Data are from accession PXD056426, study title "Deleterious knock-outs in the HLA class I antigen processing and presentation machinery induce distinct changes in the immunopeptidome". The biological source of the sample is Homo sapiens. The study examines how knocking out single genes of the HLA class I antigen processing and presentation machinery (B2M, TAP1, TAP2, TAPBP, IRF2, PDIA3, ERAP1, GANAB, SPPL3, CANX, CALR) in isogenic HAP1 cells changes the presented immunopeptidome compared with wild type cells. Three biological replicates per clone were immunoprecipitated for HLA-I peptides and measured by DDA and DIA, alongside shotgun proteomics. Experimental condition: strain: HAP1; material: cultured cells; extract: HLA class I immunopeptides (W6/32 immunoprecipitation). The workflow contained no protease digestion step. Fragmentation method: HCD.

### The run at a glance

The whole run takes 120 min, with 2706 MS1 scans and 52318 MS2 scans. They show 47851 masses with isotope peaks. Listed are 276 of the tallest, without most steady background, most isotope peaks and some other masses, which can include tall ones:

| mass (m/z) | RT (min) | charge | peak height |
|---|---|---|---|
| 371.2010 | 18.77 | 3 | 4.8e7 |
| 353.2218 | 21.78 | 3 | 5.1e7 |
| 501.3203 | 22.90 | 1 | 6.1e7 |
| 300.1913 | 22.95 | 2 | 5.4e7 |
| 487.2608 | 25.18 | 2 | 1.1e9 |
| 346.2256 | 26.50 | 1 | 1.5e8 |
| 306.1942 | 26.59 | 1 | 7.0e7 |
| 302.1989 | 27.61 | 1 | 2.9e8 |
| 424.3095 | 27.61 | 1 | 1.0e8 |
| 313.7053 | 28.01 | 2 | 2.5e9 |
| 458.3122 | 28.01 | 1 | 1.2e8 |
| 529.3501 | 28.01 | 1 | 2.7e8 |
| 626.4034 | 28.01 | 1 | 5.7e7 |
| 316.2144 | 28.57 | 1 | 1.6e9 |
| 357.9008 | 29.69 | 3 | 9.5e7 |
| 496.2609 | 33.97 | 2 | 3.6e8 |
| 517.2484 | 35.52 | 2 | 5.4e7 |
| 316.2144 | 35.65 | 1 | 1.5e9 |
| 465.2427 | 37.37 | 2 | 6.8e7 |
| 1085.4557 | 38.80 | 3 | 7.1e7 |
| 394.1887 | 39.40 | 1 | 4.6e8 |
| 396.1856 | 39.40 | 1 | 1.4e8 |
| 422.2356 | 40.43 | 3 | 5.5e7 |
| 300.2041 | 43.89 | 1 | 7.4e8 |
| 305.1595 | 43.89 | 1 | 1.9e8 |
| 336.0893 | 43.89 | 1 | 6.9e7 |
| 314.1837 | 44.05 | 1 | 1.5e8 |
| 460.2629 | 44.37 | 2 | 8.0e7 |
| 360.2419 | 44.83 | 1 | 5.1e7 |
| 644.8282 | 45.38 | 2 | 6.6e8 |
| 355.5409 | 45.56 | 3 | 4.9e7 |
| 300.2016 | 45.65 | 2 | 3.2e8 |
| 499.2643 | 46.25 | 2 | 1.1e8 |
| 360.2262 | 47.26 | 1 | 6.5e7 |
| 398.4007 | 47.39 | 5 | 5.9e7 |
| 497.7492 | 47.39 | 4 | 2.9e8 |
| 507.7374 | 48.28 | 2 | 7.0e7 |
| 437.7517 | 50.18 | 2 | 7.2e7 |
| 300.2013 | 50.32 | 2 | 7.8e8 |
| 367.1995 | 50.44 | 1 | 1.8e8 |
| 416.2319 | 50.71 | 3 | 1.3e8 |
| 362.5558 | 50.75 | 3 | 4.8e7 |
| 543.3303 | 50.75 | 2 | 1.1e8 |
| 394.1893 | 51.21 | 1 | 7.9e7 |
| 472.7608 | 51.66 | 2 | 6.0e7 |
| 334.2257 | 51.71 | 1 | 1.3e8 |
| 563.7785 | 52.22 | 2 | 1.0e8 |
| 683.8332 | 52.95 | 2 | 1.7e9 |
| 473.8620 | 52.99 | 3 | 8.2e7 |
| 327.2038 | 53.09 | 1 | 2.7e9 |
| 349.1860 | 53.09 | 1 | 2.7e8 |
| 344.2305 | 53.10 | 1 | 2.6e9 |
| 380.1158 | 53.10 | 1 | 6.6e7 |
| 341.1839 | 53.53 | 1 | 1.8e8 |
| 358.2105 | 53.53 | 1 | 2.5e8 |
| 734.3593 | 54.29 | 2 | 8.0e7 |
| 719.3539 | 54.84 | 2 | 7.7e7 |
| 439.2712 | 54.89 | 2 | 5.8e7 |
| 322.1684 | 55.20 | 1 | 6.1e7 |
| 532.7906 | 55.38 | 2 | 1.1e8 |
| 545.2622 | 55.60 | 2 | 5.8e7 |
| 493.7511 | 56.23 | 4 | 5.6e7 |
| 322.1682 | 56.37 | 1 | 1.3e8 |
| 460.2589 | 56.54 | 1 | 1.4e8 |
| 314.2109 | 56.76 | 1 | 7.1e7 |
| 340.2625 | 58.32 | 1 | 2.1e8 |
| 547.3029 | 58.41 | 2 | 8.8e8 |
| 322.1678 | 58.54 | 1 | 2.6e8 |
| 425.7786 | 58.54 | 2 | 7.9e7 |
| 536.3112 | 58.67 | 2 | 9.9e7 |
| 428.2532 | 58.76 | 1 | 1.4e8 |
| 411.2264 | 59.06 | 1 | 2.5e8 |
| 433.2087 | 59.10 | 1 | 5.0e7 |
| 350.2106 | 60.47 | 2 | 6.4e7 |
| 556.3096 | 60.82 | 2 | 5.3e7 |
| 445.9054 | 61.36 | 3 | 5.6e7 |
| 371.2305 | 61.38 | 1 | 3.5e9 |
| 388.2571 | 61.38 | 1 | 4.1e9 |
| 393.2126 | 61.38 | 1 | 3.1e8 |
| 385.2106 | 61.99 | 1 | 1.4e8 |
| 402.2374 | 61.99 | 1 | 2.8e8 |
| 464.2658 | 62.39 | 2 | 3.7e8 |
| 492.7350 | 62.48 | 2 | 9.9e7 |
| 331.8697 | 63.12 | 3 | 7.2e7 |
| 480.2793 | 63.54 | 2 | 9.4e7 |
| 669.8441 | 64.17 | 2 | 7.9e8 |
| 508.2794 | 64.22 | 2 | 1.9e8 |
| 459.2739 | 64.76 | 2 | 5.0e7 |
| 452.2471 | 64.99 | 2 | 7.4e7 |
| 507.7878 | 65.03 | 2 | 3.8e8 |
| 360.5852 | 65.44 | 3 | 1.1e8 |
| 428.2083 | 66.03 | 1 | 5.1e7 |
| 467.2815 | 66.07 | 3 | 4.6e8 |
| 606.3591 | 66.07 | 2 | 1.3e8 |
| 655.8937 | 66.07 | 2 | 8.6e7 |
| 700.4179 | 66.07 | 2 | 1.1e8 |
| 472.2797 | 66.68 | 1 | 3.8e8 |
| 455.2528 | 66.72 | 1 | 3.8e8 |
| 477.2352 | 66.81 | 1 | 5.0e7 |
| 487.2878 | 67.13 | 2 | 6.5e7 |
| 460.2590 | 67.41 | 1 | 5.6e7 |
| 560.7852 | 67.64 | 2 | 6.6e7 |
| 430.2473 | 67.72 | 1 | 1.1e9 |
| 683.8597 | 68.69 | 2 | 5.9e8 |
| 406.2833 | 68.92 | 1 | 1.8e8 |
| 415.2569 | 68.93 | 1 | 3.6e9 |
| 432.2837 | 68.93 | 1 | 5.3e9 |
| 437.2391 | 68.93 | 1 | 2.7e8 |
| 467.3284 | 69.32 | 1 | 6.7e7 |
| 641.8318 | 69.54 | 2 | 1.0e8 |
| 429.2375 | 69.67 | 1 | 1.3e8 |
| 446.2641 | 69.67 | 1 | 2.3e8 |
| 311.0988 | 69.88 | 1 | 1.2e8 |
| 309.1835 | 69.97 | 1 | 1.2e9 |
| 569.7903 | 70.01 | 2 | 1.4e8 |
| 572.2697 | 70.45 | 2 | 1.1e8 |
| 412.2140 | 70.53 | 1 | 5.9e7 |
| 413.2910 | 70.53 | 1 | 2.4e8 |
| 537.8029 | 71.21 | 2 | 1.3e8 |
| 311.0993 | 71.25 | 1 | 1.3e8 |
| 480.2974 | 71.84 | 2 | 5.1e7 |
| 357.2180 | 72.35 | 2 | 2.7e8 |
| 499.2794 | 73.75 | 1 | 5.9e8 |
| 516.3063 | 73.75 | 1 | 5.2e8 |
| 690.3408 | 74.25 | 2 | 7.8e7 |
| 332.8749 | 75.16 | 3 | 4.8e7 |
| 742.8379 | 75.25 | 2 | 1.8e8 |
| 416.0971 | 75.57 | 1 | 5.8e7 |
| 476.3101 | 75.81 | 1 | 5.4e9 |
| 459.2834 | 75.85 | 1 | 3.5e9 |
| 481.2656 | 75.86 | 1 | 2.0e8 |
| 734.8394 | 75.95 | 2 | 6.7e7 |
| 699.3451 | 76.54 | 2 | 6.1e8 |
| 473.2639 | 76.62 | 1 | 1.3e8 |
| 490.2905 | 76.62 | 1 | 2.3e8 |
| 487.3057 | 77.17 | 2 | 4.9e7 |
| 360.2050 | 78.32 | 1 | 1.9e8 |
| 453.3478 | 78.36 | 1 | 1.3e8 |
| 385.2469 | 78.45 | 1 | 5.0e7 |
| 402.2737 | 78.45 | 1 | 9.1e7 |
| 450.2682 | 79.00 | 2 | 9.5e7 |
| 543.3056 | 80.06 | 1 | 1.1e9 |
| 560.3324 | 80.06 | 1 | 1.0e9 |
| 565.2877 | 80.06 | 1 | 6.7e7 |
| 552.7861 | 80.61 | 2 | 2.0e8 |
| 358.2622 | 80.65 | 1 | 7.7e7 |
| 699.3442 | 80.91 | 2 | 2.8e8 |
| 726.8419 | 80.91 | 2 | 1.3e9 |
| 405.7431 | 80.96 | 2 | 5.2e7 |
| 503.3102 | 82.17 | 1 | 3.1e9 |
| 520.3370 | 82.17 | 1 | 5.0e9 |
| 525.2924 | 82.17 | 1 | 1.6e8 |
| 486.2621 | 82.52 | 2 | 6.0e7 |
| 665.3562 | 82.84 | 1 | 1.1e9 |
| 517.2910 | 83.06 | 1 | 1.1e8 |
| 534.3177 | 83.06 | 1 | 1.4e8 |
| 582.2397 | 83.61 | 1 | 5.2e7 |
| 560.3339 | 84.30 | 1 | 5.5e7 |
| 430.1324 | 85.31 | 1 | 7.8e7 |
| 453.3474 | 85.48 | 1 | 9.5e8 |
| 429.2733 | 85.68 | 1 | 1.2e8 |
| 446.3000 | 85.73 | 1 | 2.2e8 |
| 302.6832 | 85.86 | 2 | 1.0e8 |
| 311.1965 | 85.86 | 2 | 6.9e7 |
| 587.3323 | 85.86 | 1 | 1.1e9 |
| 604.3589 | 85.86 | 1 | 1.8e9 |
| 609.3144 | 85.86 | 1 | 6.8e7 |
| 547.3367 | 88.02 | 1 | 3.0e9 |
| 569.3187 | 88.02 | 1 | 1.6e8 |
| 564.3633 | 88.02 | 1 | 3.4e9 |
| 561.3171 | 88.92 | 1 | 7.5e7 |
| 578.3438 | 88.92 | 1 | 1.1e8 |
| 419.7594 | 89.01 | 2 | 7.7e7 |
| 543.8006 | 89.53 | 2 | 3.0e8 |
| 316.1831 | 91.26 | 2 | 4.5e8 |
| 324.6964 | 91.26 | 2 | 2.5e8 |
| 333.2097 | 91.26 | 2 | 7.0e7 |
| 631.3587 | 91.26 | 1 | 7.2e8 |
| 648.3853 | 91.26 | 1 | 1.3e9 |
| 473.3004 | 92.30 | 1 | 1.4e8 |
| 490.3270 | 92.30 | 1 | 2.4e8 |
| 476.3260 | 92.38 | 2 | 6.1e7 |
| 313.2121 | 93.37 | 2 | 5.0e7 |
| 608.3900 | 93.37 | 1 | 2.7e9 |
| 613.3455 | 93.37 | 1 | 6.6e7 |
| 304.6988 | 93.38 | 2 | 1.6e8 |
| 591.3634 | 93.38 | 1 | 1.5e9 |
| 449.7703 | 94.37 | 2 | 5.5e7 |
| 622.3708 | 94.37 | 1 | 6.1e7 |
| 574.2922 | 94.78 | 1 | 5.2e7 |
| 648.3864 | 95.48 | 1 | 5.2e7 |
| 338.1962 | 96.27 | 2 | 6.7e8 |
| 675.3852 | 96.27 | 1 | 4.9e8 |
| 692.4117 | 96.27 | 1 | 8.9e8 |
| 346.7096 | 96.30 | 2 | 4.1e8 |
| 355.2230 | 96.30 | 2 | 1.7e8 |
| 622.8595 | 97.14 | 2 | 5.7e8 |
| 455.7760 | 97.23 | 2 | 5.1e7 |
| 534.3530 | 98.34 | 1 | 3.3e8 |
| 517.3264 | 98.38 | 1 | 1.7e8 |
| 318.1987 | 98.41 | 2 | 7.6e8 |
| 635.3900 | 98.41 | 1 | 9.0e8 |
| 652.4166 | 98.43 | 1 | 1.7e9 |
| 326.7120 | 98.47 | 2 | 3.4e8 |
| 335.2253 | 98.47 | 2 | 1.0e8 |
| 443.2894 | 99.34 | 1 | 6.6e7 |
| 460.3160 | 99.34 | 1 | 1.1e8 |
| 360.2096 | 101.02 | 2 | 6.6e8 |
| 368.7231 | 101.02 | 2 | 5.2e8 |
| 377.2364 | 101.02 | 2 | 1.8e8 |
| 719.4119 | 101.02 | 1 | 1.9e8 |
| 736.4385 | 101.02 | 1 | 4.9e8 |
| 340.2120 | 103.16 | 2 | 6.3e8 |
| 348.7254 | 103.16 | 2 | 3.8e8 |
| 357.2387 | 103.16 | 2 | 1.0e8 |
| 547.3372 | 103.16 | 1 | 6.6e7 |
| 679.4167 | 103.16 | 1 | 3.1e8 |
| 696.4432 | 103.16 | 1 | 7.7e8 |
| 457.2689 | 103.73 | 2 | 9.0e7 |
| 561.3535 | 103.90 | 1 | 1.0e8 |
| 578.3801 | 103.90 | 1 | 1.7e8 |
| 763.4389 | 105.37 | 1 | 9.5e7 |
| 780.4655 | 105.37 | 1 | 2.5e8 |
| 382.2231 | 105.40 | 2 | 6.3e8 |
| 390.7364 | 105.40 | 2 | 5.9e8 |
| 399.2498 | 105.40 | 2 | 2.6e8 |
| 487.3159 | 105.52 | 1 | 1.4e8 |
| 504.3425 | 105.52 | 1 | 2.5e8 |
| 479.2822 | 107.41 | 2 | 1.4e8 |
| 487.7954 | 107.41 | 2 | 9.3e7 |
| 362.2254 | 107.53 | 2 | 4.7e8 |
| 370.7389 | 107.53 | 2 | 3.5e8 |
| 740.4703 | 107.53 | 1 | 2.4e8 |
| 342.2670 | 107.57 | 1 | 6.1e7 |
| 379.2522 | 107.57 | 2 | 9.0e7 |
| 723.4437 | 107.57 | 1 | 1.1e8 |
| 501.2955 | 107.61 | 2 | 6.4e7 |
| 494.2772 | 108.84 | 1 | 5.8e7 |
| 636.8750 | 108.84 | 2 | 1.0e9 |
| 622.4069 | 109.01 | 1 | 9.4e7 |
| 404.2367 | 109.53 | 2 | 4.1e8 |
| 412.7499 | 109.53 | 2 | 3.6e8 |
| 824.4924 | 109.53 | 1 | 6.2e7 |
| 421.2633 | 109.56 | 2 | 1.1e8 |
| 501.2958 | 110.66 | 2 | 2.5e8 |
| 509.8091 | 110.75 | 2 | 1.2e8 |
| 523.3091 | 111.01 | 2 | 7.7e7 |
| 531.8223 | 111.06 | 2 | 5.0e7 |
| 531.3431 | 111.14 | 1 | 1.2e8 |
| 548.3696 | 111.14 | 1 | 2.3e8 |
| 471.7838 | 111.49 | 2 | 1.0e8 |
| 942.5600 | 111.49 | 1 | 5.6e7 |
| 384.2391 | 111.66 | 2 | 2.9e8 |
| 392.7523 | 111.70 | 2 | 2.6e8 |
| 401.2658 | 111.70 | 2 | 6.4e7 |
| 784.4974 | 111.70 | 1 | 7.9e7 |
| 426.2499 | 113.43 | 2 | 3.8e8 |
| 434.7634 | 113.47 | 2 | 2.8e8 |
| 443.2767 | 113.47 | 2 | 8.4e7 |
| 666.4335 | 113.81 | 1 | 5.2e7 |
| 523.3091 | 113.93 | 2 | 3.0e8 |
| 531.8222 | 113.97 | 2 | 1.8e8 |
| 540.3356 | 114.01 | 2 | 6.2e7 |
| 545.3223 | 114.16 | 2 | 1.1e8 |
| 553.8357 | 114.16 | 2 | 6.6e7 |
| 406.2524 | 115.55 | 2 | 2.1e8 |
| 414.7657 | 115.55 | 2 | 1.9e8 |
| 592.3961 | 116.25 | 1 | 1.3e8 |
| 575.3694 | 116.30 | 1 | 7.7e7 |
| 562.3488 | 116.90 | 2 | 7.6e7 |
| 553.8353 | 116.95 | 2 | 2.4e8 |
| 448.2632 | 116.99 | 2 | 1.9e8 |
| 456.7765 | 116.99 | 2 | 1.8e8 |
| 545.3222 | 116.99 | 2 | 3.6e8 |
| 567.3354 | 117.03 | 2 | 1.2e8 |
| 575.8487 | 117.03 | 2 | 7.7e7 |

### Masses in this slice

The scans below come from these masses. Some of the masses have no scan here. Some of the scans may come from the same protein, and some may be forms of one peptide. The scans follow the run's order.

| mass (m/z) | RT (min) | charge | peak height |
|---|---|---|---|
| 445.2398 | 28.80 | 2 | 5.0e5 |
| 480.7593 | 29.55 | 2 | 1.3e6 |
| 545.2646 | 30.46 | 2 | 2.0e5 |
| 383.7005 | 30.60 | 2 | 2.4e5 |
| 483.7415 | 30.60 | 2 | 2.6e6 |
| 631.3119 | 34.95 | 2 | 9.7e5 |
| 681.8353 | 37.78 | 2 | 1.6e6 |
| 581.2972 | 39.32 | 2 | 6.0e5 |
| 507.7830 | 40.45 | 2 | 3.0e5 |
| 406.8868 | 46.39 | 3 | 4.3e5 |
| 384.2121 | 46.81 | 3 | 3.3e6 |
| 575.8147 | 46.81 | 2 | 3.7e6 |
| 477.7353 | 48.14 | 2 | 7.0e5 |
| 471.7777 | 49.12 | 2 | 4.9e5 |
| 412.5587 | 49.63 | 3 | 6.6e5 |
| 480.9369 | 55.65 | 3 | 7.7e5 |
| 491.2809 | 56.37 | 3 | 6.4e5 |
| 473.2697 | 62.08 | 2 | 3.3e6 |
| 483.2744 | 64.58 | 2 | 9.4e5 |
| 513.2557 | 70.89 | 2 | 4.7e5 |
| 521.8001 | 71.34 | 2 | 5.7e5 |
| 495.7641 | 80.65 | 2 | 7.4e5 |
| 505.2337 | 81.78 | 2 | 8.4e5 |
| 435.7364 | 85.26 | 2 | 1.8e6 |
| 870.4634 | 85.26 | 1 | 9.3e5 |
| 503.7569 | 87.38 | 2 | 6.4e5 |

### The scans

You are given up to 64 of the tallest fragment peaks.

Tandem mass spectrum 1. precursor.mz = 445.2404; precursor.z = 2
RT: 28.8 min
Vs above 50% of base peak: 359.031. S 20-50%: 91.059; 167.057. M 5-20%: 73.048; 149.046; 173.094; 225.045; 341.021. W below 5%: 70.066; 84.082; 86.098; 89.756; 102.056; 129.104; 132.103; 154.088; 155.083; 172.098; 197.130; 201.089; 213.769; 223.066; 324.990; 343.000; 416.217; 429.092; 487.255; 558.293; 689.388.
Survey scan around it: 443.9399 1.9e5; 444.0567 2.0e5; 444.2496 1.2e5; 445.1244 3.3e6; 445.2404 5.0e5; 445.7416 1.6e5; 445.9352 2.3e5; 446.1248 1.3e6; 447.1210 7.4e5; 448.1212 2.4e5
ID: AEASKEAAL (confidence 90%)
Protein: HAUS augmin-like complex subunit 8 (HAUS8, Q9BT25)
Fragment matches:
- a2, 173.094
- b2, 201.089
- Imm-L/I, 86.098
- Imm-K-NH3, 84.082
- y1, 132.103
- Imm-E, 102.056
- y7, 689.388
- b5, 487.255

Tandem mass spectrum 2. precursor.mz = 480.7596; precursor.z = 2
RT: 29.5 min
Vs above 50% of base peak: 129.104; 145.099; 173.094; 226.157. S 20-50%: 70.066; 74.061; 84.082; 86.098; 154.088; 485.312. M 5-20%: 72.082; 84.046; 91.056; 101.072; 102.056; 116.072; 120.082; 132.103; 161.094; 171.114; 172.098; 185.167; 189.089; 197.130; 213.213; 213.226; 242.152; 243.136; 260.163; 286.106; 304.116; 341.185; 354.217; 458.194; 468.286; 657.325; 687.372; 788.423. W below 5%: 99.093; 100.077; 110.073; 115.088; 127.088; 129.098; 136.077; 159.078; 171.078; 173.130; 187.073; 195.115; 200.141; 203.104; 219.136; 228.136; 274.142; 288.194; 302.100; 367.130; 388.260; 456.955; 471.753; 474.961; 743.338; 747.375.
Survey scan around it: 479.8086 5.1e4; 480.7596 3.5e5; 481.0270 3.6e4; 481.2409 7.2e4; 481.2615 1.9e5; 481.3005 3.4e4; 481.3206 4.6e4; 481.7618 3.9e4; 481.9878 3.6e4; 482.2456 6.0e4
ID: TATSDPKQL (confidence 99%)
Protein: D-aminoacyl-tRNA deacylase 1 (DTD1, Q8TEA8)
Fragment matches:
- a2, 145.099
- b2, 173.094
- int. PK, 226.157
- Imm-K-NH3, 84.082
- y4, 485.312
- Imm-P, 70.066
- a1, 74.061
- Imm-L/I, 86.098
- Imm-Q, 101.072
- y2, 260.163
- int. PKQ, 354.217
- y2-H2O, 242.152
- y1, 132.103
- Imm-Q-NH3, 84.046
- y7, 788.423
- y2-NH3, 243.136
- y4-NH3, 468.286
- int. TS-CO, 161.094
- b5-H2O, 458.194
- int. TS, 189.089
- int. TSD-H2O, 286.106
- int. TSD, 304.116
- y6, 687.372
- int. DPK, 341.185
- int. TS-H2O, 171.078
- y3, 388.260
- b3, 274.142
- p-H2O^2+, 471.753

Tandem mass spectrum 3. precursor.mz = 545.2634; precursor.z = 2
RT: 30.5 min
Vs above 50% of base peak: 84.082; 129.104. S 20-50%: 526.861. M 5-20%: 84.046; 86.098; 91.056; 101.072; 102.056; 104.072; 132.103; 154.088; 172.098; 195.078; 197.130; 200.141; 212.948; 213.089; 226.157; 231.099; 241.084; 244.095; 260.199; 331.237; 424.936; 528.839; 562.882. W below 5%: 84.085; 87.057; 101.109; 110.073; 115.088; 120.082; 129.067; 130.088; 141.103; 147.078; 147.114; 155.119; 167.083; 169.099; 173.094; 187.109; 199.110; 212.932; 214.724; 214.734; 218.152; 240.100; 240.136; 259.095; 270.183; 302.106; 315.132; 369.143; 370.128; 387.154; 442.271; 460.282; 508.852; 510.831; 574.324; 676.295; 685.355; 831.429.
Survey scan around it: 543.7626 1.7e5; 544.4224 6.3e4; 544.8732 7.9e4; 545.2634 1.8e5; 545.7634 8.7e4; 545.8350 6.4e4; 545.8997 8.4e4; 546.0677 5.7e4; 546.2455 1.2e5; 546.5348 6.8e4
ID: EEEQNEAKL (confidence 99%)
Protein: NEDD8 ultimate buster 1 (NUB1, Q9Y5A7)
Fragment matches:
- Imm-K-NH3, 84.082
- Imm-E-H2O, 84.046
- a1, 102.056
- Imm-L/I, 86.098
- b2-H2O, 241.084
- y2, 260.199
- y1, 132.103
- a2, 231.099
- Imm-Q, 101.072
- y3, 331.237
- y5, 574.324
- b2, 259.095
- y7, 831.429
- Imm-N, 87.057
- b3-H2O, 370.128
- y6-NH3, 685.355
- y4, 460.282
- y4-H2O, 442.271
- Imm-K, 101.109

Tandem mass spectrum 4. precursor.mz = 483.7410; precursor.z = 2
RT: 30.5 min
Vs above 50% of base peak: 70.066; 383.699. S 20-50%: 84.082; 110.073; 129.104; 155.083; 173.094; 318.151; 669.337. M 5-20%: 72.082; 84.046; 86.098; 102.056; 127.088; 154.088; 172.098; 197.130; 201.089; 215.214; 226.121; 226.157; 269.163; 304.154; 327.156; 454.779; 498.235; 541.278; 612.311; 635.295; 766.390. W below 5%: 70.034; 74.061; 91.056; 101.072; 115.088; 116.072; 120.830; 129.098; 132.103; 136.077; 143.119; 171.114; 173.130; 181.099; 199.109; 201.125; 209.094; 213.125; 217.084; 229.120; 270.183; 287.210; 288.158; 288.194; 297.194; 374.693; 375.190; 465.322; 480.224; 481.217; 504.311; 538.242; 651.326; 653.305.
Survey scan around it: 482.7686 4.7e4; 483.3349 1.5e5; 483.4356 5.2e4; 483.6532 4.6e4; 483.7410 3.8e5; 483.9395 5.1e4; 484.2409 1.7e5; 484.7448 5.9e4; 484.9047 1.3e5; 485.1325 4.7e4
ID: AEPGAGSQHL (confidence 99%)
Protein: DNA replication licensing factor MCM6 (MCM6, Q14566)
Fragment matches:
- y8^2+, 383.699
- Imm-P, 70.066
- a2, 173.094
- Imm-H, 110.073
- int. PG, 155.083
- y7, 669.337
- b2, 201.089
- Imm-L/I, 86.098
- y2, 269.163
- y8, 766.390
- Imm-E, 102.056
- y6, 612.311
- y5, 541.278
- int. PGA, 226.121
- int. PGAGSQ, 498.235
- int. PG-CO, 127.088
- Imm-E-H2O, 84.046
- y8-H2O^2+, 374.693
- y8-NH3^2+, 375.190
- y7-H2O, 651.326
- Imm-Q, 101.072
- y1, 132.103

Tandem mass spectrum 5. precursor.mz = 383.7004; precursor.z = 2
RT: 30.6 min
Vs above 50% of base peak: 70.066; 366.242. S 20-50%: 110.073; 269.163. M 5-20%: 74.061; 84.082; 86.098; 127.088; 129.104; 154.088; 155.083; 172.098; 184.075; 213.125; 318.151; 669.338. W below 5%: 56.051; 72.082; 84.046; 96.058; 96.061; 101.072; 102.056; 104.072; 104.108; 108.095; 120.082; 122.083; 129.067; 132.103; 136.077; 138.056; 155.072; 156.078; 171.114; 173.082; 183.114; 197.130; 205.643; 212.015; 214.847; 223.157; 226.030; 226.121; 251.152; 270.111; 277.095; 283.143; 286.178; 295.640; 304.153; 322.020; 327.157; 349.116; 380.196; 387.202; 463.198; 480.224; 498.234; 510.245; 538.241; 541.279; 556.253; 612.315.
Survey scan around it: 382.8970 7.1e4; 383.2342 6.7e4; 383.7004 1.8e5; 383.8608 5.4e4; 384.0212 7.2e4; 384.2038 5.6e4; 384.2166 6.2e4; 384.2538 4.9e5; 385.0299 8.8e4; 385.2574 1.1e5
Compared with scan 4, this peptide measures about 200.08 Da lighter. Shared peaks include that scan's y1, y2, y5, y6 and y7.
ID: PGAGSQHL (confidence 99%)
Protein: DNA replication licensing factor MCM6 (MCM6, Q14566)
Fragment matches:
- Imm-P, 70.066
- Imm-H, 110.073
- y2, 269.163
- b2, 155.083
- Imm-L/I, 86.098
- y7, 669.338
- a2, 127.088
- b7^2+, 318.151
- b3, 226.121
- y5, 541.279
- b6-H2O, 480.224
- y6, 612.315
- Imm-Q-NH3, 84.046
- y2-H2O, 251.152
- b6, 498.234
- Imm-Q, 101.072
- y1, 132.103
- b4, 283.143
- y3-NH3, 380.196
- int. GA, 129.067

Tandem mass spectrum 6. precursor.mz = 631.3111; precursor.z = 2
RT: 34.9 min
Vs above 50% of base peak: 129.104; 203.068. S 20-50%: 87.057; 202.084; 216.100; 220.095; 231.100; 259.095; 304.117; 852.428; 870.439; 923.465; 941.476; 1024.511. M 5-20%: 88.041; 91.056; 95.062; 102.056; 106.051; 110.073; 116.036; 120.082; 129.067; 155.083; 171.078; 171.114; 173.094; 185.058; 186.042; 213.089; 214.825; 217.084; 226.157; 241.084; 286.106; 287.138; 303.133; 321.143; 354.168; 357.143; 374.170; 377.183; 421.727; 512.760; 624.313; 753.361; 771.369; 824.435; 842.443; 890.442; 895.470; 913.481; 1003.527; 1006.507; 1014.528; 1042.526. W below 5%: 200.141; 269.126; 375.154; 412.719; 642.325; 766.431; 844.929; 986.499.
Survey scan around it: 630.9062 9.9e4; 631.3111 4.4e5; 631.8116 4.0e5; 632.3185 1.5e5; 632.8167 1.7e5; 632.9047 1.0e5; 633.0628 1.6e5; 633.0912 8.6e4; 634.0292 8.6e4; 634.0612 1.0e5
ID: EELNREVATNS (confidence 99%)
Protein: Keratin, type I cytoskeletal 14 (KRT14, P02533) (or a close relative), a common contaminant
Fragment matches:
- y2-NH3, 203.068
- b8, 941.476
- y2, 220.095
- Imm-N, 87.057
- b7, 870.439
- y3-NH3, 304.117
- int. TN, 216.100
- y2-H2O, 202.084
- b7-H2O, 852.428
- b2, 259.095
- a2, 231.100
- b8-H2O, 923.465
- b9-H2O, 1024.511
- b6-H2O, 753.361
- b9, 1042.526
- a1, 102.056
- a7, 842.443
- b2-H2O, 241.084
- y1, 106.051
- b6, 771.369
- y3-H2O, 303.133
- a8, 913.481
- y3, 321.143
- int. AT, 173.094
- int. AT-H2O, 155.083
- y9, 1003.527
- y8, 890.442
- b6-H2O^2+, 377.183
- int. VA, 171.114
- y4-H2O, 374.170
- a9, 1014.528
- y1-H2O, 88.041
- b9-H2O^2+, 512.760
- int. ATN, 287.138
- b3-H2O, 354.168
- b5-H2O, 624.313
- y9-NH3, 986.499
- int. ATN-H2O, 269.126
- b5, 642.325
- y4-NH3, 375.154

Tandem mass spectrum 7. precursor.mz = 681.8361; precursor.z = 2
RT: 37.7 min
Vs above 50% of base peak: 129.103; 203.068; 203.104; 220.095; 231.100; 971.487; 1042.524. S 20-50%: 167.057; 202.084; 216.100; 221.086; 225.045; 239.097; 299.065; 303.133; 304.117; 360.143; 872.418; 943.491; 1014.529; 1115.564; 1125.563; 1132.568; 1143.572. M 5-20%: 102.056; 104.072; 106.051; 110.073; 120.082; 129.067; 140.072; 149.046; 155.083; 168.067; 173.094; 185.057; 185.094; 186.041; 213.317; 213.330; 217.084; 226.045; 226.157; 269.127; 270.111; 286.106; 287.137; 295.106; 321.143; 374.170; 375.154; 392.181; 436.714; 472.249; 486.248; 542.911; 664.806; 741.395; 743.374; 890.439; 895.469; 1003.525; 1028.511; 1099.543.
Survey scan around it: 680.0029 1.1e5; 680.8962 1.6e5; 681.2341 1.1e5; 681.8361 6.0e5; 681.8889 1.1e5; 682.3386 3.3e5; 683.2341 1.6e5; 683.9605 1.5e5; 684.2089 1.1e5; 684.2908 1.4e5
Relative to scan 6, this peptide measures about 101.05 Da heavier. Shared peaks include that scan's y1, y2, y3, y8 and y9. Shifted by that mass: scan 6's b2 to 360.143 (b3 here), b5 to 743.374 (b6 here), b6 to 872.418 (b7 here), b7 to 971.487 (b8 here), b8 to 1042.524 (b9 here).
ID: TEELNREVATNS (confidence 99%)
Protein: Keratin, type I cytoskeletal 14 (KRT14, P02533) (or a close relative), a common contaminant
Fragment matches:
- b2, 231.100
- a2, 203.104
- y2, 220.095
- y2-NH3, 203.068
- b9, 1042.524
- b8, 971.487
- b3, 360.143
- b7, 872.418
- y3-NH3, 304.117
- y2-H2O, 202.084
- int. TN, 216.100
- a8, 943.491
- b10, 1143.572
- y10, 1132.568
- a9, 1014.529
- b10-H2O, 1125.563
- y3-H2O, 303.133
- a10, 1115.564
- y3, 321.143
- int. AT, 173.094
- y4-H2O, 374.170
- b6, 743.374
- b7^2+, 436.714
- y4-NH3, 375.154
- y9, 1003.525
- y1, 106.051
- Imm-E, 102.056
- y8, 890.439
- int. AT-H2O, 155.083
- b8^2+, 486.248
- y4, 392.181
- int. ATN-H2O, 269.127
- int. ATN, 287.137

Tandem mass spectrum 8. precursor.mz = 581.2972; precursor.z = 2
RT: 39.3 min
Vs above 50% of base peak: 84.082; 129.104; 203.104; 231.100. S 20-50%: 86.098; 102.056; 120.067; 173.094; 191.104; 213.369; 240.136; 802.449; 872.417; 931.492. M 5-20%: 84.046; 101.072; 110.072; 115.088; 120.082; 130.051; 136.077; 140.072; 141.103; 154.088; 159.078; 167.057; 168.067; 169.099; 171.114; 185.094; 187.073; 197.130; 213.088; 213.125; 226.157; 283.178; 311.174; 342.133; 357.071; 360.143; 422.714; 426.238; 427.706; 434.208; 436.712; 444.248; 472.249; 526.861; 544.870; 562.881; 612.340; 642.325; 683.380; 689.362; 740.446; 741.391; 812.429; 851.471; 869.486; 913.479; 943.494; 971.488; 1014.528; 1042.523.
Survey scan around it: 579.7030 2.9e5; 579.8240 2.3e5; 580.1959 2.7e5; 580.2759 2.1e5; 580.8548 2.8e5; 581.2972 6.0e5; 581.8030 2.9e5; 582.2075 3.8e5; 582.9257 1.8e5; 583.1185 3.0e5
Relative to scan 7, this peptide measures about 201.08 Da lighter. The peaks in common include scan 7's b2, b3, b7, b7^2+, b8 and b9. Moved by the same mass: that scan's y3 to 120.067 (y1 here), y4 to 191.104 (y2 here), y8 to 689.362 (y6 here), y9 to 802.449 (y7 here), y10 to 931.492 (y8 here).
ID: TEELNREVAT (confidence 99%)
Protein: Keratin, type I cytoskeletal 14 (KRT14, P02533) (or a close relative), a common contaminant
Fragment matches:
- a2, 203.104
- b2, 231.100
- y8, 931.492
- y1, 120.067
- y2, 191.104
- y2-H2O, 173.094
- y1-H2O, 102.056
- b7, 872.417
- Imm-L/I, 86.098
- y7, 802.449
- b8, 971.488
- b3, 360.143
- y6, 689.362
- Imm-E-H2O, 84.046
- b7^2+, 436.712
- a8, 943.494
- b9, 1042.523
- b3-H2O, 342.133
- b2-H2O, 213.088
- a9, 1014.528
- int. VA, 171.114
- b7-H2O^2+, 427.706
- y8-H2O, 913.479

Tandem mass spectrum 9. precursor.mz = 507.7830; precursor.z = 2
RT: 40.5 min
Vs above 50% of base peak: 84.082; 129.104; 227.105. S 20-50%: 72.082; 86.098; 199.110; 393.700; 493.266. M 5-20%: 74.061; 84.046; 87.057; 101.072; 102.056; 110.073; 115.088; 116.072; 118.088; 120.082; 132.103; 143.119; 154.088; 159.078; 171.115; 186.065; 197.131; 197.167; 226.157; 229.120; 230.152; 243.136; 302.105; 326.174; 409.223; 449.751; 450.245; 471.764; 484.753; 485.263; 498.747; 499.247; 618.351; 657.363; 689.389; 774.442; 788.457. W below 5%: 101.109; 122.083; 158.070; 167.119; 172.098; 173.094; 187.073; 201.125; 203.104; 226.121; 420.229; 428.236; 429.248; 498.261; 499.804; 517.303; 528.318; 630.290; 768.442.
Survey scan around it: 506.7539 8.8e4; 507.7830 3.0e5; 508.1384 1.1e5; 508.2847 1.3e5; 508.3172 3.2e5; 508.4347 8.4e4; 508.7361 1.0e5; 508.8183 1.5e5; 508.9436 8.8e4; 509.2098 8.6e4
ID: PEVATKQEL (confidence 99%)
Protein: DNA ligase 1 (LIG1, P18858)
Fragment matches:
- Imm-K-NH3, 84.082
- b2, 227.105
- Imm-L/I, 86.098
- Imm-V, 72.082
- a2, 199.110
- y1, 132.103
- Imm-Q, 101.072
- Imm-E, 102.056
- Imm-E-H2O, 84.046
- y2-H2O, 243.136
- y7, 788.457
- y6, 689.389
- b3, 326.174
- y8-H2O^2+, 450.245
- Imm-T, 74.061
- y5, 618.351
- Imm-K, 101.109
- y4, 517.303
- int. ATKQ, 429.248
- b5, 498.261

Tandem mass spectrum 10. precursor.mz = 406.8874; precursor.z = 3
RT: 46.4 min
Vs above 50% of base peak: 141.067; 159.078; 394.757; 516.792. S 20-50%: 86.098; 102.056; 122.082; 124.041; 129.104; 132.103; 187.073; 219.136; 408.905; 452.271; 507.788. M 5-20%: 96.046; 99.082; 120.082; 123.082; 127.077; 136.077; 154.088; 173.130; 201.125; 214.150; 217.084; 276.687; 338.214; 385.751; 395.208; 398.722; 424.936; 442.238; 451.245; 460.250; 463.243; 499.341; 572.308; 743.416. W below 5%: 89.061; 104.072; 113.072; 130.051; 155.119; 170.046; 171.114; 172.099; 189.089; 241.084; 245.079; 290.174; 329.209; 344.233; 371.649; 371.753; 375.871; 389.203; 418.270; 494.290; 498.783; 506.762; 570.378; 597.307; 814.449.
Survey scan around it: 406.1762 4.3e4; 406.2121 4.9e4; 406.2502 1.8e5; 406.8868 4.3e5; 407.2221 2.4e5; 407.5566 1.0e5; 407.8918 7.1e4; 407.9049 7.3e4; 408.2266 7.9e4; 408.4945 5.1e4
ID: GEEDTRLKASL (confidence 99%)
Protein: Kinetochore protein Spc24 (SPC24, Q8NBT2)
Fragment matches:
- a2, 159.078
- y7^2+, 394.757
- y9^2+, 516.792
- Imm-L/I, 86.098
- b2, 187.073
- Imm-E, 102.056
- y2, 219.136
- y1, 132.103
- y9-H2O^2+, 507.788
- y8^2+, 452.271
- y10-H2O^2+, 572.308
- y2-H2O, 201.125
- int. TRLK, 499.341
- int. DT, 217.084
- y7-H2O^2+, 385.751
- int. ED, 245.079
- y4, 418.270
- int. DT-CO, 189.089
- y3, 290.174
- y6^2+, 344.233

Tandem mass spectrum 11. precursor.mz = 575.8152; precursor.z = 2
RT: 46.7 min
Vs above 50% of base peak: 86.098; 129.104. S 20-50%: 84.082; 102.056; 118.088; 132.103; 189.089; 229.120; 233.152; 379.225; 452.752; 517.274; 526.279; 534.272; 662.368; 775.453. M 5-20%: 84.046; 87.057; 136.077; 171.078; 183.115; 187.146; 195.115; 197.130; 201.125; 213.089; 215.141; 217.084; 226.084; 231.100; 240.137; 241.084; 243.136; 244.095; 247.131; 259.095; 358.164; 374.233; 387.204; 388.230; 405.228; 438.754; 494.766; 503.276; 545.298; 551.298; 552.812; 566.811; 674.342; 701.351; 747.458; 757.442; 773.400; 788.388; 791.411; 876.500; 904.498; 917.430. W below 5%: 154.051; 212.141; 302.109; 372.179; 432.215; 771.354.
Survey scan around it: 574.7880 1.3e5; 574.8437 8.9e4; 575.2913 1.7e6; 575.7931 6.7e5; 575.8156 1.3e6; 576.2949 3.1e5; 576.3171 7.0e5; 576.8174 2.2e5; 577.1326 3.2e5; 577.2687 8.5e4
ID: RTFEKIEEV (confidence 99%)
Protein: DNA ligase 1 (LIG1, P18858)
Fragment matches:
- Imm-L/I, 86.098
- y2-H2O, 229.120
- Imm-E, 102.056
- Imm-K-NH3, 84.082
- b4, 534.272
- b5, 662.368
- b6-H2O^2+, 379.225
- y1, 118.088
- b8^2+, 517.274
- b7^2+, 452.752
- b6, 775.453
- a6, 747.458
- b7, 904.498
- Imm-E-H2O, 84.046
- p-H2O^2+, 566.811
- b6^2+, 388.230
- y3-H2O, 358.164
- y2, 247.131
- a7, 876.500
- b3, 405.228
- b6-H2O, 757.442
- int. IEE, 372.179

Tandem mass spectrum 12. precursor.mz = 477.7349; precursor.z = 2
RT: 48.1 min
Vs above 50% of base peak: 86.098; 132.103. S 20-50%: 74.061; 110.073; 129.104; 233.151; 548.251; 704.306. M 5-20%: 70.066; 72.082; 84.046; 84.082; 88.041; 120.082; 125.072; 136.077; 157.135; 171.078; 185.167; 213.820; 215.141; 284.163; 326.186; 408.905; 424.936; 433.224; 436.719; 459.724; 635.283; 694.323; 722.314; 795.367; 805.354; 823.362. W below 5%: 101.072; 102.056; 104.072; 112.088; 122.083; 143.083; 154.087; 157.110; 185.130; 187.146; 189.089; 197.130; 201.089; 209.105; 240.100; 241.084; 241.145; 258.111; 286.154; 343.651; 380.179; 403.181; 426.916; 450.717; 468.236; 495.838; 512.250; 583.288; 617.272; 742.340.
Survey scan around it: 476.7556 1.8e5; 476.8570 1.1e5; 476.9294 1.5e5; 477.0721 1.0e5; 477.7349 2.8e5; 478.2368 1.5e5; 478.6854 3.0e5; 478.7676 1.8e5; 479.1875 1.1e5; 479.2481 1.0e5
ID: REFDSSTL (confidence 99%)
Protein: Protein YIPF6 (YIPF6, Q96EC8)
Fragment matches:
- Imm-L/I, 86.098
- y1, 132.103
- Imm-T, 74.061
- b4, 548.251
- b6-H2O, 704.306
- y2, 233.151
- b5, 635.283
- b6, 722.314
- a7, 795.367
- Imm-F, 120.082
- Imm-E-H2O, 84.046
- y2-H2O, 215.141
- a6, 694.323
- b7, 823.362
- b7-H2O, 805.354
- b3, 433.224
- Imm-D, 88.041
- int. ST-H2O, 171.078
- b5-H2O, 617.272
- Imm-E, 102.056
- b7-H2O^2+, 403.181
- int. ST, 189.089
- b2, 286.154
- Imm-R-NH3, 112.088

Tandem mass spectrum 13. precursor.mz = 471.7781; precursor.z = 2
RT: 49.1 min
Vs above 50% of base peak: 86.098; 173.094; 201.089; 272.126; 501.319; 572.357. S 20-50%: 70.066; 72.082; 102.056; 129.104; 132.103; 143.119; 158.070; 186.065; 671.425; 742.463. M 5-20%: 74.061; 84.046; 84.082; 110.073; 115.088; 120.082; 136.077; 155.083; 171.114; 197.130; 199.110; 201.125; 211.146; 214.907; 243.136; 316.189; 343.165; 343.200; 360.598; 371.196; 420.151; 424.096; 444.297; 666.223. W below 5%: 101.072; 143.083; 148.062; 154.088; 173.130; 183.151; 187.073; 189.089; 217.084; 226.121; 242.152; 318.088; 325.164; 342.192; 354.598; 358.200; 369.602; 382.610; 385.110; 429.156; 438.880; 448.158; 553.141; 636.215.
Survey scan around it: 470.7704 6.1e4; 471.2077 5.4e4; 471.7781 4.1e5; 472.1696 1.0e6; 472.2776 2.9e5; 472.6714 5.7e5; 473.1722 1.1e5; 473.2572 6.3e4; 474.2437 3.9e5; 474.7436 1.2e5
ID: AEAVAGGRVL (confidence 99%)
Protein: SUMO-activating enzyme subunit 2 (UBA2, Q9UBT2)
Fragment matches:
- y6, 572.357
- b2, 201.089
- b3, 272.126
- Imm-L/I, 86.098
- y5, 501.319
- a2, 173.094
- Imm-V, 72.082
- y8, 742.463
- int. AV-CO, 143.119
- y1, 132.103
- Imm-E, 102.056
- y7, 671.425
- int. AV, 171.114
- Imm-E-H2O, 84.046
- a4, 343.200
- b4, 371.196
- y4, 444.297
- int. AGGR, 342.192
- int. AVA, 242.152

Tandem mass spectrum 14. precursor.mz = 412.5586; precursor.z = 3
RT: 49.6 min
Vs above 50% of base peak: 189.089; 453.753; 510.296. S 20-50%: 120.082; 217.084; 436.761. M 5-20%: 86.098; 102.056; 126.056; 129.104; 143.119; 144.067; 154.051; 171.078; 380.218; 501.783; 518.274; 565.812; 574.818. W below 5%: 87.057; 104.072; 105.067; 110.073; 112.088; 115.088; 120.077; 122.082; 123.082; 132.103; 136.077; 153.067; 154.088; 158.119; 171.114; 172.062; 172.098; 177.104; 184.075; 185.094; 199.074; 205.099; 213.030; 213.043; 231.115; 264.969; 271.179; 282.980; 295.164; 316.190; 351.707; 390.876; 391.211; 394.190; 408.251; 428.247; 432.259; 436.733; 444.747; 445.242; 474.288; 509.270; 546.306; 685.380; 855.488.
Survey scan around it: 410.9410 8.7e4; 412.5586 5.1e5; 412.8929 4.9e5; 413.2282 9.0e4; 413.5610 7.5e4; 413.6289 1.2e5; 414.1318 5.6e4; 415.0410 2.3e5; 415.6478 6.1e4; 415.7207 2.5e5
ID: SEFGIRNGSRL (confidence 99%)
Protein: SUMO-activating enzyme subunit 2 (UBA2, Q9UBT2)
Fragment matches:
- y9^2+, 510.296
- a2, 189.089
- y8^2+, 436.761
- Imm-F, 120.082
- b2, 217.084
- Imm-L/I, 86.098
- y10^2+, 574.818
- int. GI-CO, 143.119
- y9-NH3^2+, 501.783
- y10-H2O^2+, 565.812
- Imm-E, 102.056
- y6^2+, 351.707
- y5, 546.306
- y7^2+, 408.251
- y6-NH3, 685.380
- y8-NH3, 855.488
- Imm-N, 87.057
- y8-NH3^2+, 428.247
- y1, 132.103
- y4, 432.259
- int. GI, 171.114
- y2-NH3, 271.179
- int. FG, 205.099
- Imm-R-NH3, 112.088
- int. FGIR, 474.288
- int. FG-CO, 177.104
- b2-H2O, 199.074
- b7-NH3^2+, 394.190

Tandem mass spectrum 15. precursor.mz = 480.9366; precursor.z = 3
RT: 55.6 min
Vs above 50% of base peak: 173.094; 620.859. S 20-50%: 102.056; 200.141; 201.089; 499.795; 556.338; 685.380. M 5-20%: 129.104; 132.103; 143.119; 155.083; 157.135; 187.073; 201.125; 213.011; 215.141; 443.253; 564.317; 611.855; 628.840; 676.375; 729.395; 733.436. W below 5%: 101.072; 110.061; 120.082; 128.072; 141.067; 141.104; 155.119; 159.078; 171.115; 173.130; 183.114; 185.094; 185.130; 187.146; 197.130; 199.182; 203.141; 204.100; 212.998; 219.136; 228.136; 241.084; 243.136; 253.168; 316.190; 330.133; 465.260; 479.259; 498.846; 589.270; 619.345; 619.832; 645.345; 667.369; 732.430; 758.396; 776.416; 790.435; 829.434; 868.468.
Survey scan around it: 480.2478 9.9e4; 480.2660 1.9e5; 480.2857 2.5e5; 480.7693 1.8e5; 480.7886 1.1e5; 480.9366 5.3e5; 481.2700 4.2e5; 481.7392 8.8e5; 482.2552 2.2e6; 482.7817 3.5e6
ID: AEELIRPERNTL (confidence 99%)
Protein: DNA replication licensing factor MCM6 (MCM6, Q14566)
Fragment matches:
- y10^2+, 620.859
- a2, 173.094
- y11^2+, 685.380
- y9^2+, 556.338
- b2, 201.089
- Imm-E, 102.056
- y8^2+, 499.795
- y1, 132.103
- y6, 729.395
- y10-H2O^2+, 611.855
- y11-H2O^2+, 676.375
- y7^2+, 443.253
- y2-H2O, 215.141
- int. EL, 243.136
- y7-NH3, 868.468
- b3, 330.133

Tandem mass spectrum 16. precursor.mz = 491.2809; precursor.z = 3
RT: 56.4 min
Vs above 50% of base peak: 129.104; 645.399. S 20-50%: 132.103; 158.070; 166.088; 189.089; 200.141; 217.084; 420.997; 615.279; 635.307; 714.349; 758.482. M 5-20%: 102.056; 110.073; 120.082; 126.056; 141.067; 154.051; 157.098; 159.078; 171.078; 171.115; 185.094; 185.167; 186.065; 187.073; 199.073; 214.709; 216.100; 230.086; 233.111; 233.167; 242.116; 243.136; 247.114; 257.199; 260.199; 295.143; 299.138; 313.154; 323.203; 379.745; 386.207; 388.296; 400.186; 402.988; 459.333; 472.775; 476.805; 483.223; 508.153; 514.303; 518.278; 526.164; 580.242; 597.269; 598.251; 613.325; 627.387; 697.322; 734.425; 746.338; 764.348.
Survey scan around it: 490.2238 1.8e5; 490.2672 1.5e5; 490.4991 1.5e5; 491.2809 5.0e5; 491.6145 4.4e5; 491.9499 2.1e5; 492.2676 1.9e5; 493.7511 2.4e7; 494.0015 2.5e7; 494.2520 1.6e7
ID: not identified

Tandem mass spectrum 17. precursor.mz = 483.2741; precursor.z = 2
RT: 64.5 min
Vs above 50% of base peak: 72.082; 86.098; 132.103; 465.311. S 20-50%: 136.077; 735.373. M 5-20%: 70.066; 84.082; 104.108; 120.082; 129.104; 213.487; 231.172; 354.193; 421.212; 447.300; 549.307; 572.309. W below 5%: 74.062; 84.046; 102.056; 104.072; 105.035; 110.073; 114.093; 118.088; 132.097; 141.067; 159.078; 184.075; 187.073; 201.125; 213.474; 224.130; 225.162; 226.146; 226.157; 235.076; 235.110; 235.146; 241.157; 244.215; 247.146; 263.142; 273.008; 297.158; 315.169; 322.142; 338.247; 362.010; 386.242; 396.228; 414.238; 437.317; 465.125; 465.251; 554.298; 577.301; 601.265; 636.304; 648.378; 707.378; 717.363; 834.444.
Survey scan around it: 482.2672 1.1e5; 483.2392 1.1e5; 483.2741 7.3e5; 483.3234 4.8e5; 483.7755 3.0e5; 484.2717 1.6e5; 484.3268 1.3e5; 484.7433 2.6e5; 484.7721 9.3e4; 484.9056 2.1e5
ID: GEKVSAYVL (confidence 99%)
Protein: Paraneoplastic antigen Ma2 (PNMA2, Q9UL42)
Fragment matches:
- Imm-V, 72.082
- y1, 132.103
- Imm-L/I, 86.098
- Imm-Y, 136.077
- b7, 735.373
- Imm-K-NH3, 84.082
- y2, 231.172
- b6, 572.309
- int. VSAY, 421.212
- b4, 414.238
- b7-H2O, 717.363
- a2, 159.078
- b4-H2O, 396.228
- b8, 834.444
- b3, 315.169
- int. YV-CO, 235.146
- b2, 187.073
- a4, 386.242
- int. SAY, 322.142
- a7, 707.378
- y1-H2O, 114.093
- Imm-E, 102.056
- Imm-E-H2O, 84.046
- b6-H2O, 554.298
- b3-H2O, 297.158
- int. YV, 263.142
- int. AY, 235.110

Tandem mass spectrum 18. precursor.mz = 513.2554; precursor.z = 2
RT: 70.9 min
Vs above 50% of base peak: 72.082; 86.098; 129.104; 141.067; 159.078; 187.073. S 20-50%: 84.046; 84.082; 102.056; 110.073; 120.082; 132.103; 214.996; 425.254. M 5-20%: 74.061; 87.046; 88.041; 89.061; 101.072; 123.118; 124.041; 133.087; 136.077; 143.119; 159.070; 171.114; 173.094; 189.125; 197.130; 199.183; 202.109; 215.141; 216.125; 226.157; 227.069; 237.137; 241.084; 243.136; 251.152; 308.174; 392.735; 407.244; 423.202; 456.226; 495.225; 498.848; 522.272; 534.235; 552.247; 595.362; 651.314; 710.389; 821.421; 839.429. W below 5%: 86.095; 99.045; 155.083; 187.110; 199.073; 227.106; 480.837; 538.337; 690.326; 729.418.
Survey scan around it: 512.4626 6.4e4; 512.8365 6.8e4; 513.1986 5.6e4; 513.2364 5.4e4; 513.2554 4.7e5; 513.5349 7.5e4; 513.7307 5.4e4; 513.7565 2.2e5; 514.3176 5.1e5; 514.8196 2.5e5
ID: GEEDGLHVGL (confidence 99%)
Protein: Zinc finger protein 536 (ZNF536, O15090)
Fragment matches:
- a2, 159.078
- b2, 187.073
- Imm-L/I, 86.098
- Imm-V, 72.082
- Imm-H, 110.073
- Imm-E, 102.056
- y1, 132.103
- y4, 425.254
- Imm-E-H2O, 84.046
- y6, 595.362
- int. DGLH, 423.202
- y7, 710.389
- int. HV, 237.137
- y2, 189.125
- y8-H2O, 821.421
- y8, 839.429
- y4-H2O, 407.244
- int. GLH, 308.174
- y2-H2O, 171.114
- Imm-D, 88.041
- int. LH, 251.152
- y5, 538.337

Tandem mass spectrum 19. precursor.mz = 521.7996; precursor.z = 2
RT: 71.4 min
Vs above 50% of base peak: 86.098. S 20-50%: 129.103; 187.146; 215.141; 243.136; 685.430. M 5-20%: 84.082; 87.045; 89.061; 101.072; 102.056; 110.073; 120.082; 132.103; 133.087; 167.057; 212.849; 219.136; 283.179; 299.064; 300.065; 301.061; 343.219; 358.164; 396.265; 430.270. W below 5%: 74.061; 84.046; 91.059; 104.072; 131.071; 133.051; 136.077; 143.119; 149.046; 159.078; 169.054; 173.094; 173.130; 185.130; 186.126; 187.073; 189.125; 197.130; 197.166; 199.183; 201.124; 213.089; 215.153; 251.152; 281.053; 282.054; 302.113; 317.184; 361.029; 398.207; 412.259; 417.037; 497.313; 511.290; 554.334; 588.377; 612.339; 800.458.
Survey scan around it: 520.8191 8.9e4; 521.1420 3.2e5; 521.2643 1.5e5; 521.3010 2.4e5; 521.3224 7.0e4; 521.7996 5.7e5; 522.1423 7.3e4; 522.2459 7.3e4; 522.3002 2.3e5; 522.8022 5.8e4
ID: IEDPGKLTGL (confidence 99%)
Protein: Protein Aster-C (GRAMD1C, Q8IYS0)
Fragment matches:
- Imm-L/I, 86.098
- a2, 215.141
- y7, 685.430
- b2, 243.136
- y1, 132.103
- int. PGK, 283.179
- Imm-K-NH3, 84.082
- int. PGKL, 396.265
- y7^2+, 343.219
- Imm-E, 102.056
- b3, 358.164
- y8, 800.458
- int. PGKLT, 497.313
- Imm-T, 74.061
- int. TG, 159.078
- y2, 189.125
- Imm-E-H2O, 84.046
- int. PGKLTG, 554.334
- int. DPGK, 398.207
- y6, 588.377
- int. DP, 213.089
- int. GK, 186.126

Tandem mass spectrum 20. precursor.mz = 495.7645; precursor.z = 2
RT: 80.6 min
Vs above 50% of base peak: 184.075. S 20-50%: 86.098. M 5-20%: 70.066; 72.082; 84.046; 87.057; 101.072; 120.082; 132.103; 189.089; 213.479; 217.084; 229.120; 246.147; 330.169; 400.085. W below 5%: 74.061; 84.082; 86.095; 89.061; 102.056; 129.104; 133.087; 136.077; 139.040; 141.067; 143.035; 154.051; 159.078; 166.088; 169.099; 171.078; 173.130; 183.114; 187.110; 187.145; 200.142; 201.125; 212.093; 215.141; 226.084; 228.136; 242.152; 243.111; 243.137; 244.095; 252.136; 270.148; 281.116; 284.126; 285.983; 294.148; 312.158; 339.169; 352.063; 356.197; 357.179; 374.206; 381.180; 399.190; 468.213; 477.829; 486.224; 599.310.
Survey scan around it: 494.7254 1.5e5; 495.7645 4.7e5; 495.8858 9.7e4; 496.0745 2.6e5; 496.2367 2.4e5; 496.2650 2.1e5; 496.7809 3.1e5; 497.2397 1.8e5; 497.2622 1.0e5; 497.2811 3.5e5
ID: SELSSIQNL (confidence 99%)
Protein: Midasin (MDN1, Q9NU22)
Fragment matches:
- Imm-L/I, 86.098
- b2, 217.084
- a2, 189.089
- y1, 132.103
- Imm-Q, 101.072
- y2, 246.147
- y2-NH3, 229.120
- b3, 330.169
- Imm-E-H2O, 84.046
- Imm-N, 87.057
- b5-H2O, 486.224
- y3-NH3, 357.179
- b4-H2O, 399.190
- Imm-E, 102.056
- y3-H2O, 356.197
- b6-H2O, 599.310
- b3-H2O, 312.158
- y2-H2O, 228.136
- y3, 374.206

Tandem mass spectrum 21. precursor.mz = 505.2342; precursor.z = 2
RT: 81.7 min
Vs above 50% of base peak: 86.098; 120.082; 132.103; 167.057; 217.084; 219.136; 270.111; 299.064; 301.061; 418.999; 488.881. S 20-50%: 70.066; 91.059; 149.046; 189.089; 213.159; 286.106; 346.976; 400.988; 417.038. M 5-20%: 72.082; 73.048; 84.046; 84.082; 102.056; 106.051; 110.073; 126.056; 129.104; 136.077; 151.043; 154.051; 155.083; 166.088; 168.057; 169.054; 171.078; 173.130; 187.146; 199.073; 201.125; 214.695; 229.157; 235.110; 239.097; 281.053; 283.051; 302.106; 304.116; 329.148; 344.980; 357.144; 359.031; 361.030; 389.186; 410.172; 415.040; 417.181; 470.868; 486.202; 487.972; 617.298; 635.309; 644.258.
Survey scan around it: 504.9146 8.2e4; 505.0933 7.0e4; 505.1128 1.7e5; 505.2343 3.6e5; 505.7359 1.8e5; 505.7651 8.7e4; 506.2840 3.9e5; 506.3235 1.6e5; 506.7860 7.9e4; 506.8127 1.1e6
ID: SESAPGDFSL (confidence 99%)
Protein: Growth factor receptor-bound protein 2 (GRB2, P62993)
Fragment matches:
- Imm-L/I, 86.098
- y1, 132.103
- Imm-F, 120.082
- int. PGD, 270.111
- b2, 217.084
- y2, 219.136
- a2, 189.089
- Imm-P, 70.066
- b3-H2O, 286.106
- y6, 635.309
- b4-H2O, 357.144
- int. PGDF, 417.181
- b3, 304.116
- Imm-E, 102.056
- b2-H2O, 199.073
- b7, 644.258
- y2-H2O, 201.125
- Imm-E-H2O, 84.046
- y6-H2O, 617.298

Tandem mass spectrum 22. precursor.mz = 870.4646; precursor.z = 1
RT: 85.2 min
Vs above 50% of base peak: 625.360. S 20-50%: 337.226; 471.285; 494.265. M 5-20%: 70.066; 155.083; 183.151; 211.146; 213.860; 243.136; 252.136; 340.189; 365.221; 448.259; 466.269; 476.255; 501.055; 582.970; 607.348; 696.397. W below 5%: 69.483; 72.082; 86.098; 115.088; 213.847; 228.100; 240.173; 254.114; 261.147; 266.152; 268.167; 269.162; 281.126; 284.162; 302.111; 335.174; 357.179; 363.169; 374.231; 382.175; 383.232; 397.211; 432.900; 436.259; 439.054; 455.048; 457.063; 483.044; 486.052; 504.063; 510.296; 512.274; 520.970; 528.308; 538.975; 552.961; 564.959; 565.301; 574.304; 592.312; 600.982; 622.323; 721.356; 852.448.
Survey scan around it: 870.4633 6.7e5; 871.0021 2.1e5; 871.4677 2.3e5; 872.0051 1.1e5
ID: SSAPGPLEL (confidence 99%)
Protein: Rho GDP-dissociation inhibitor 1 (ARHGDIA, P52565)
Fragment matches:
- y6, 625.360
- int. PGPLE, 494.265
- y4, 471.285
- int. PGPL, 365.221
- int. PLE, 340.189
- Imm-P, 70.066
- y2-H2O, 243.136
- y7, 696.397
- int. PGP, 252.136
- y6-H2O, 607.348
- int. GPLE, 397.211
- int. GPL, 268.167
- y5, 528.308
- b5-H2O, 382.175
- y2, 261.147
- Imm-L/I, 86.098
- b7-H2O, 592.312
- y5-H2O, 510.296
- y3, 374.231
- b8-H2O, 721.356
- p-H2O, 852.448

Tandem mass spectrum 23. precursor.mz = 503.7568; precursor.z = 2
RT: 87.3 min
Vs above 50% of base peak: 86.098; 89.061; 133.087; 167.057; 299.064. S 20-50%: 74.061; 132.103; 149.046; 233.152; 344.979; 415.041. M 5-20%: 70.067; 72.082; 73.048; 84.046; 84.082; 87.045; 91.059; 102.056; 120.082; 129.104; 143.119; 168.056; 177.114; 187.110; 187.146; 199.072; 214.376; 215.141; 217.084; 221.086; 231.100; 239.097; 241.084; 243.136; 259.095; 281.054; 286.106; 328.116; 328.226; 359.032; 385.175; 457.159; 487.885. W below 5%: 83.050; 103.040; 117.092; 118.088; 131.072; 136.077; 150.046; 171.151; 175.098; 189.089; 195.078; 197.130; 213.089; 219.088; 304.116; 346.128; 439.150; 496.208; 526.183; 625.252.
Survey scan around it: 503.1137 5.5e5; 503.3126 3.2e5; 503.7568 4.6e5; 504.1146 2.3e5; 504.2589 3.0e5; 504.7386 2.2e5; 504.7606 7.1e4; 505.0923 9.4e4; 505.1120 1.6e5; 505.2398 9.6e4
ID: EESESVLTL (confidence 99%)
Protein: Protein phosphatase 3 catalytic subunit alpha (PPP3CA, Q08209) (or a close relative)
Fragment matches:
- Imm-L/I, 86.098
- y1, 132.103
- y2, 233.152
- Imm-T, 74.061
- Imm-V, 72.082
- y2-H2O, 215.141
- int. SES-H2O, 286.106
- a1, 102.056
- b2-H2O, 241.084
- y3-H2O, 328.226
- b2, 259.095
- Imm-E-H2O, 84.046
- b3-H2O, 328.116
- b4-H2O, 457.159
- a2, 231.100
- int. SES, 304.116
- b3, 346.128

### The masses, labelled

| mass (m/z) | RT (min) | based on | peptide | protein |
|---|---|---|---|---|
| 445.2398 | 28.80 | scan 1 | AEASKEAAL | HAUS8 |
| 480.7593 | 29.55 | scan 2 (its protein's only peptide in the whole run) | TATSDPKQL | DTD1 (rests on one peptide) |
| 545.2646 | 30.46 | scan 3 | EEEQNEAKL | NUB1 |
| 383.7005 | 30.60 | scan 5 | PGAGSQHL | MCM6 |
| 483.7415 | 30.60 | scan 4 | AEPGAGSQHL | MCM6 |
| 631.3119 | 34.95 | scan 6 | EELNREVATNS | KRT14 (or a close relative), a contaminant |
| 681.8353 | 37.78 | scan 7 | TEELNREVATNS | KRT14 (or a close relative), a contaminant |
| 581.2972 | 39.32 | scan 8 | TEELNREVAT | KRT14 (or a close relative), a contaminant |
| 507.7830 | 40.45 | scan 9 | PEVATKQEL | LIG1 |
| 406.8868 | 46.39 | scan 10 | GEEDTRLKASL | SPC24 |
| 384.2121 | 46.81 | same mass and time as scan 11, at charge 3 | RTFEKIEEV | LIG1 |
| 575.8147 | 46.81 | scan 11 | RTFEKIEEV | LIG1 |
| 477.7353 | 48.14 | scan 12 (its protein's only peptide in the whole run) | REFDSSTL | YIPF6 (rests on one peptide) |
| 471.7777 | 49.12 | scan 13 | AEAVAGGRVL | UBA2 |
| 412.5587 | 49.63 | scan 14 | SEFGIRNGSRL | UBA2 |
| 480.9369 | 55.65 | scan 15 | AEELIRPERNTL | MCM6 |
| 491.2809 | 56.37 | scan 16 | not assigned | - |
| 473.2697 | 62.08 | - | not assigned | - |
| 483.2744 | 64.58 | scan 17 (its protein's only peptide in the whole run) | GEKVSAYVL | PNMA2 (rests on one peptide) |
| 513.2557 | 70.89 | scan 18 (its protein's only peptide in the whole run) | GEEDGLHVGL | ZNF536 (rests on one peptide) |
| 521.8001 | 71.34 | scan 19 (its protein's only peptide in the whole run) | IEDPGKLTGL | GRAMD1C (rests on one peptide) |
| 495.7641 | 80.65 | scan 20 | SELSSIQNL | MDN1 |
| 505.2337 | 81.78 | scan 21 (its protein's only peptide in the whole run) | SESAPGDFSL | GRB2 (rests on one peptide) |
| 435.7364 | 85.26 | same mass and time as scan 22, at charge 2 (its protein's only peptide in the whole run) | SSAPGPLEL | ARHGDIA (rests on one peptide) |
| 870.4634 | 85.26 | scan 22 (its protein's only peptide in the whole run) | SSAPGPLEL | ARHGDIA (rests on one peptide) |
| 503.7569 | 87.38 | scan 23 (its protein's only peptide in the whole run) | EESESVLTL | PPP3CA (or a close relative) (rests on one peptide) |

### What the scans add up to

- Scans 4, 5 and 15: 3 peptides of DNA replication licensing factor MCM6 (MCM6, Q14566). These scans cover residues 7-16 and 50-61 of its 821 residues.
- Scans 6, 7 and 8: 3 peptides of Keratin, type I cytoskeletal 14 (KRT14, P02533), a common contaminant. These scans cover residues 310-321 of its 472 residues. Each could also come from a close relative.
- Scans 9 and 11: 2 peptides of DNA ligase 1 (LIG1, P18858). These scans cover residues 203-211 and 294-302 of its 919 residues.
- Scans 13 and 14: 2 peptides of SUMO-activating enzyme subunit 2 (UBA2, Q9UBT2). These scans cover residues 12-21 and 507-517 of its 640 residues.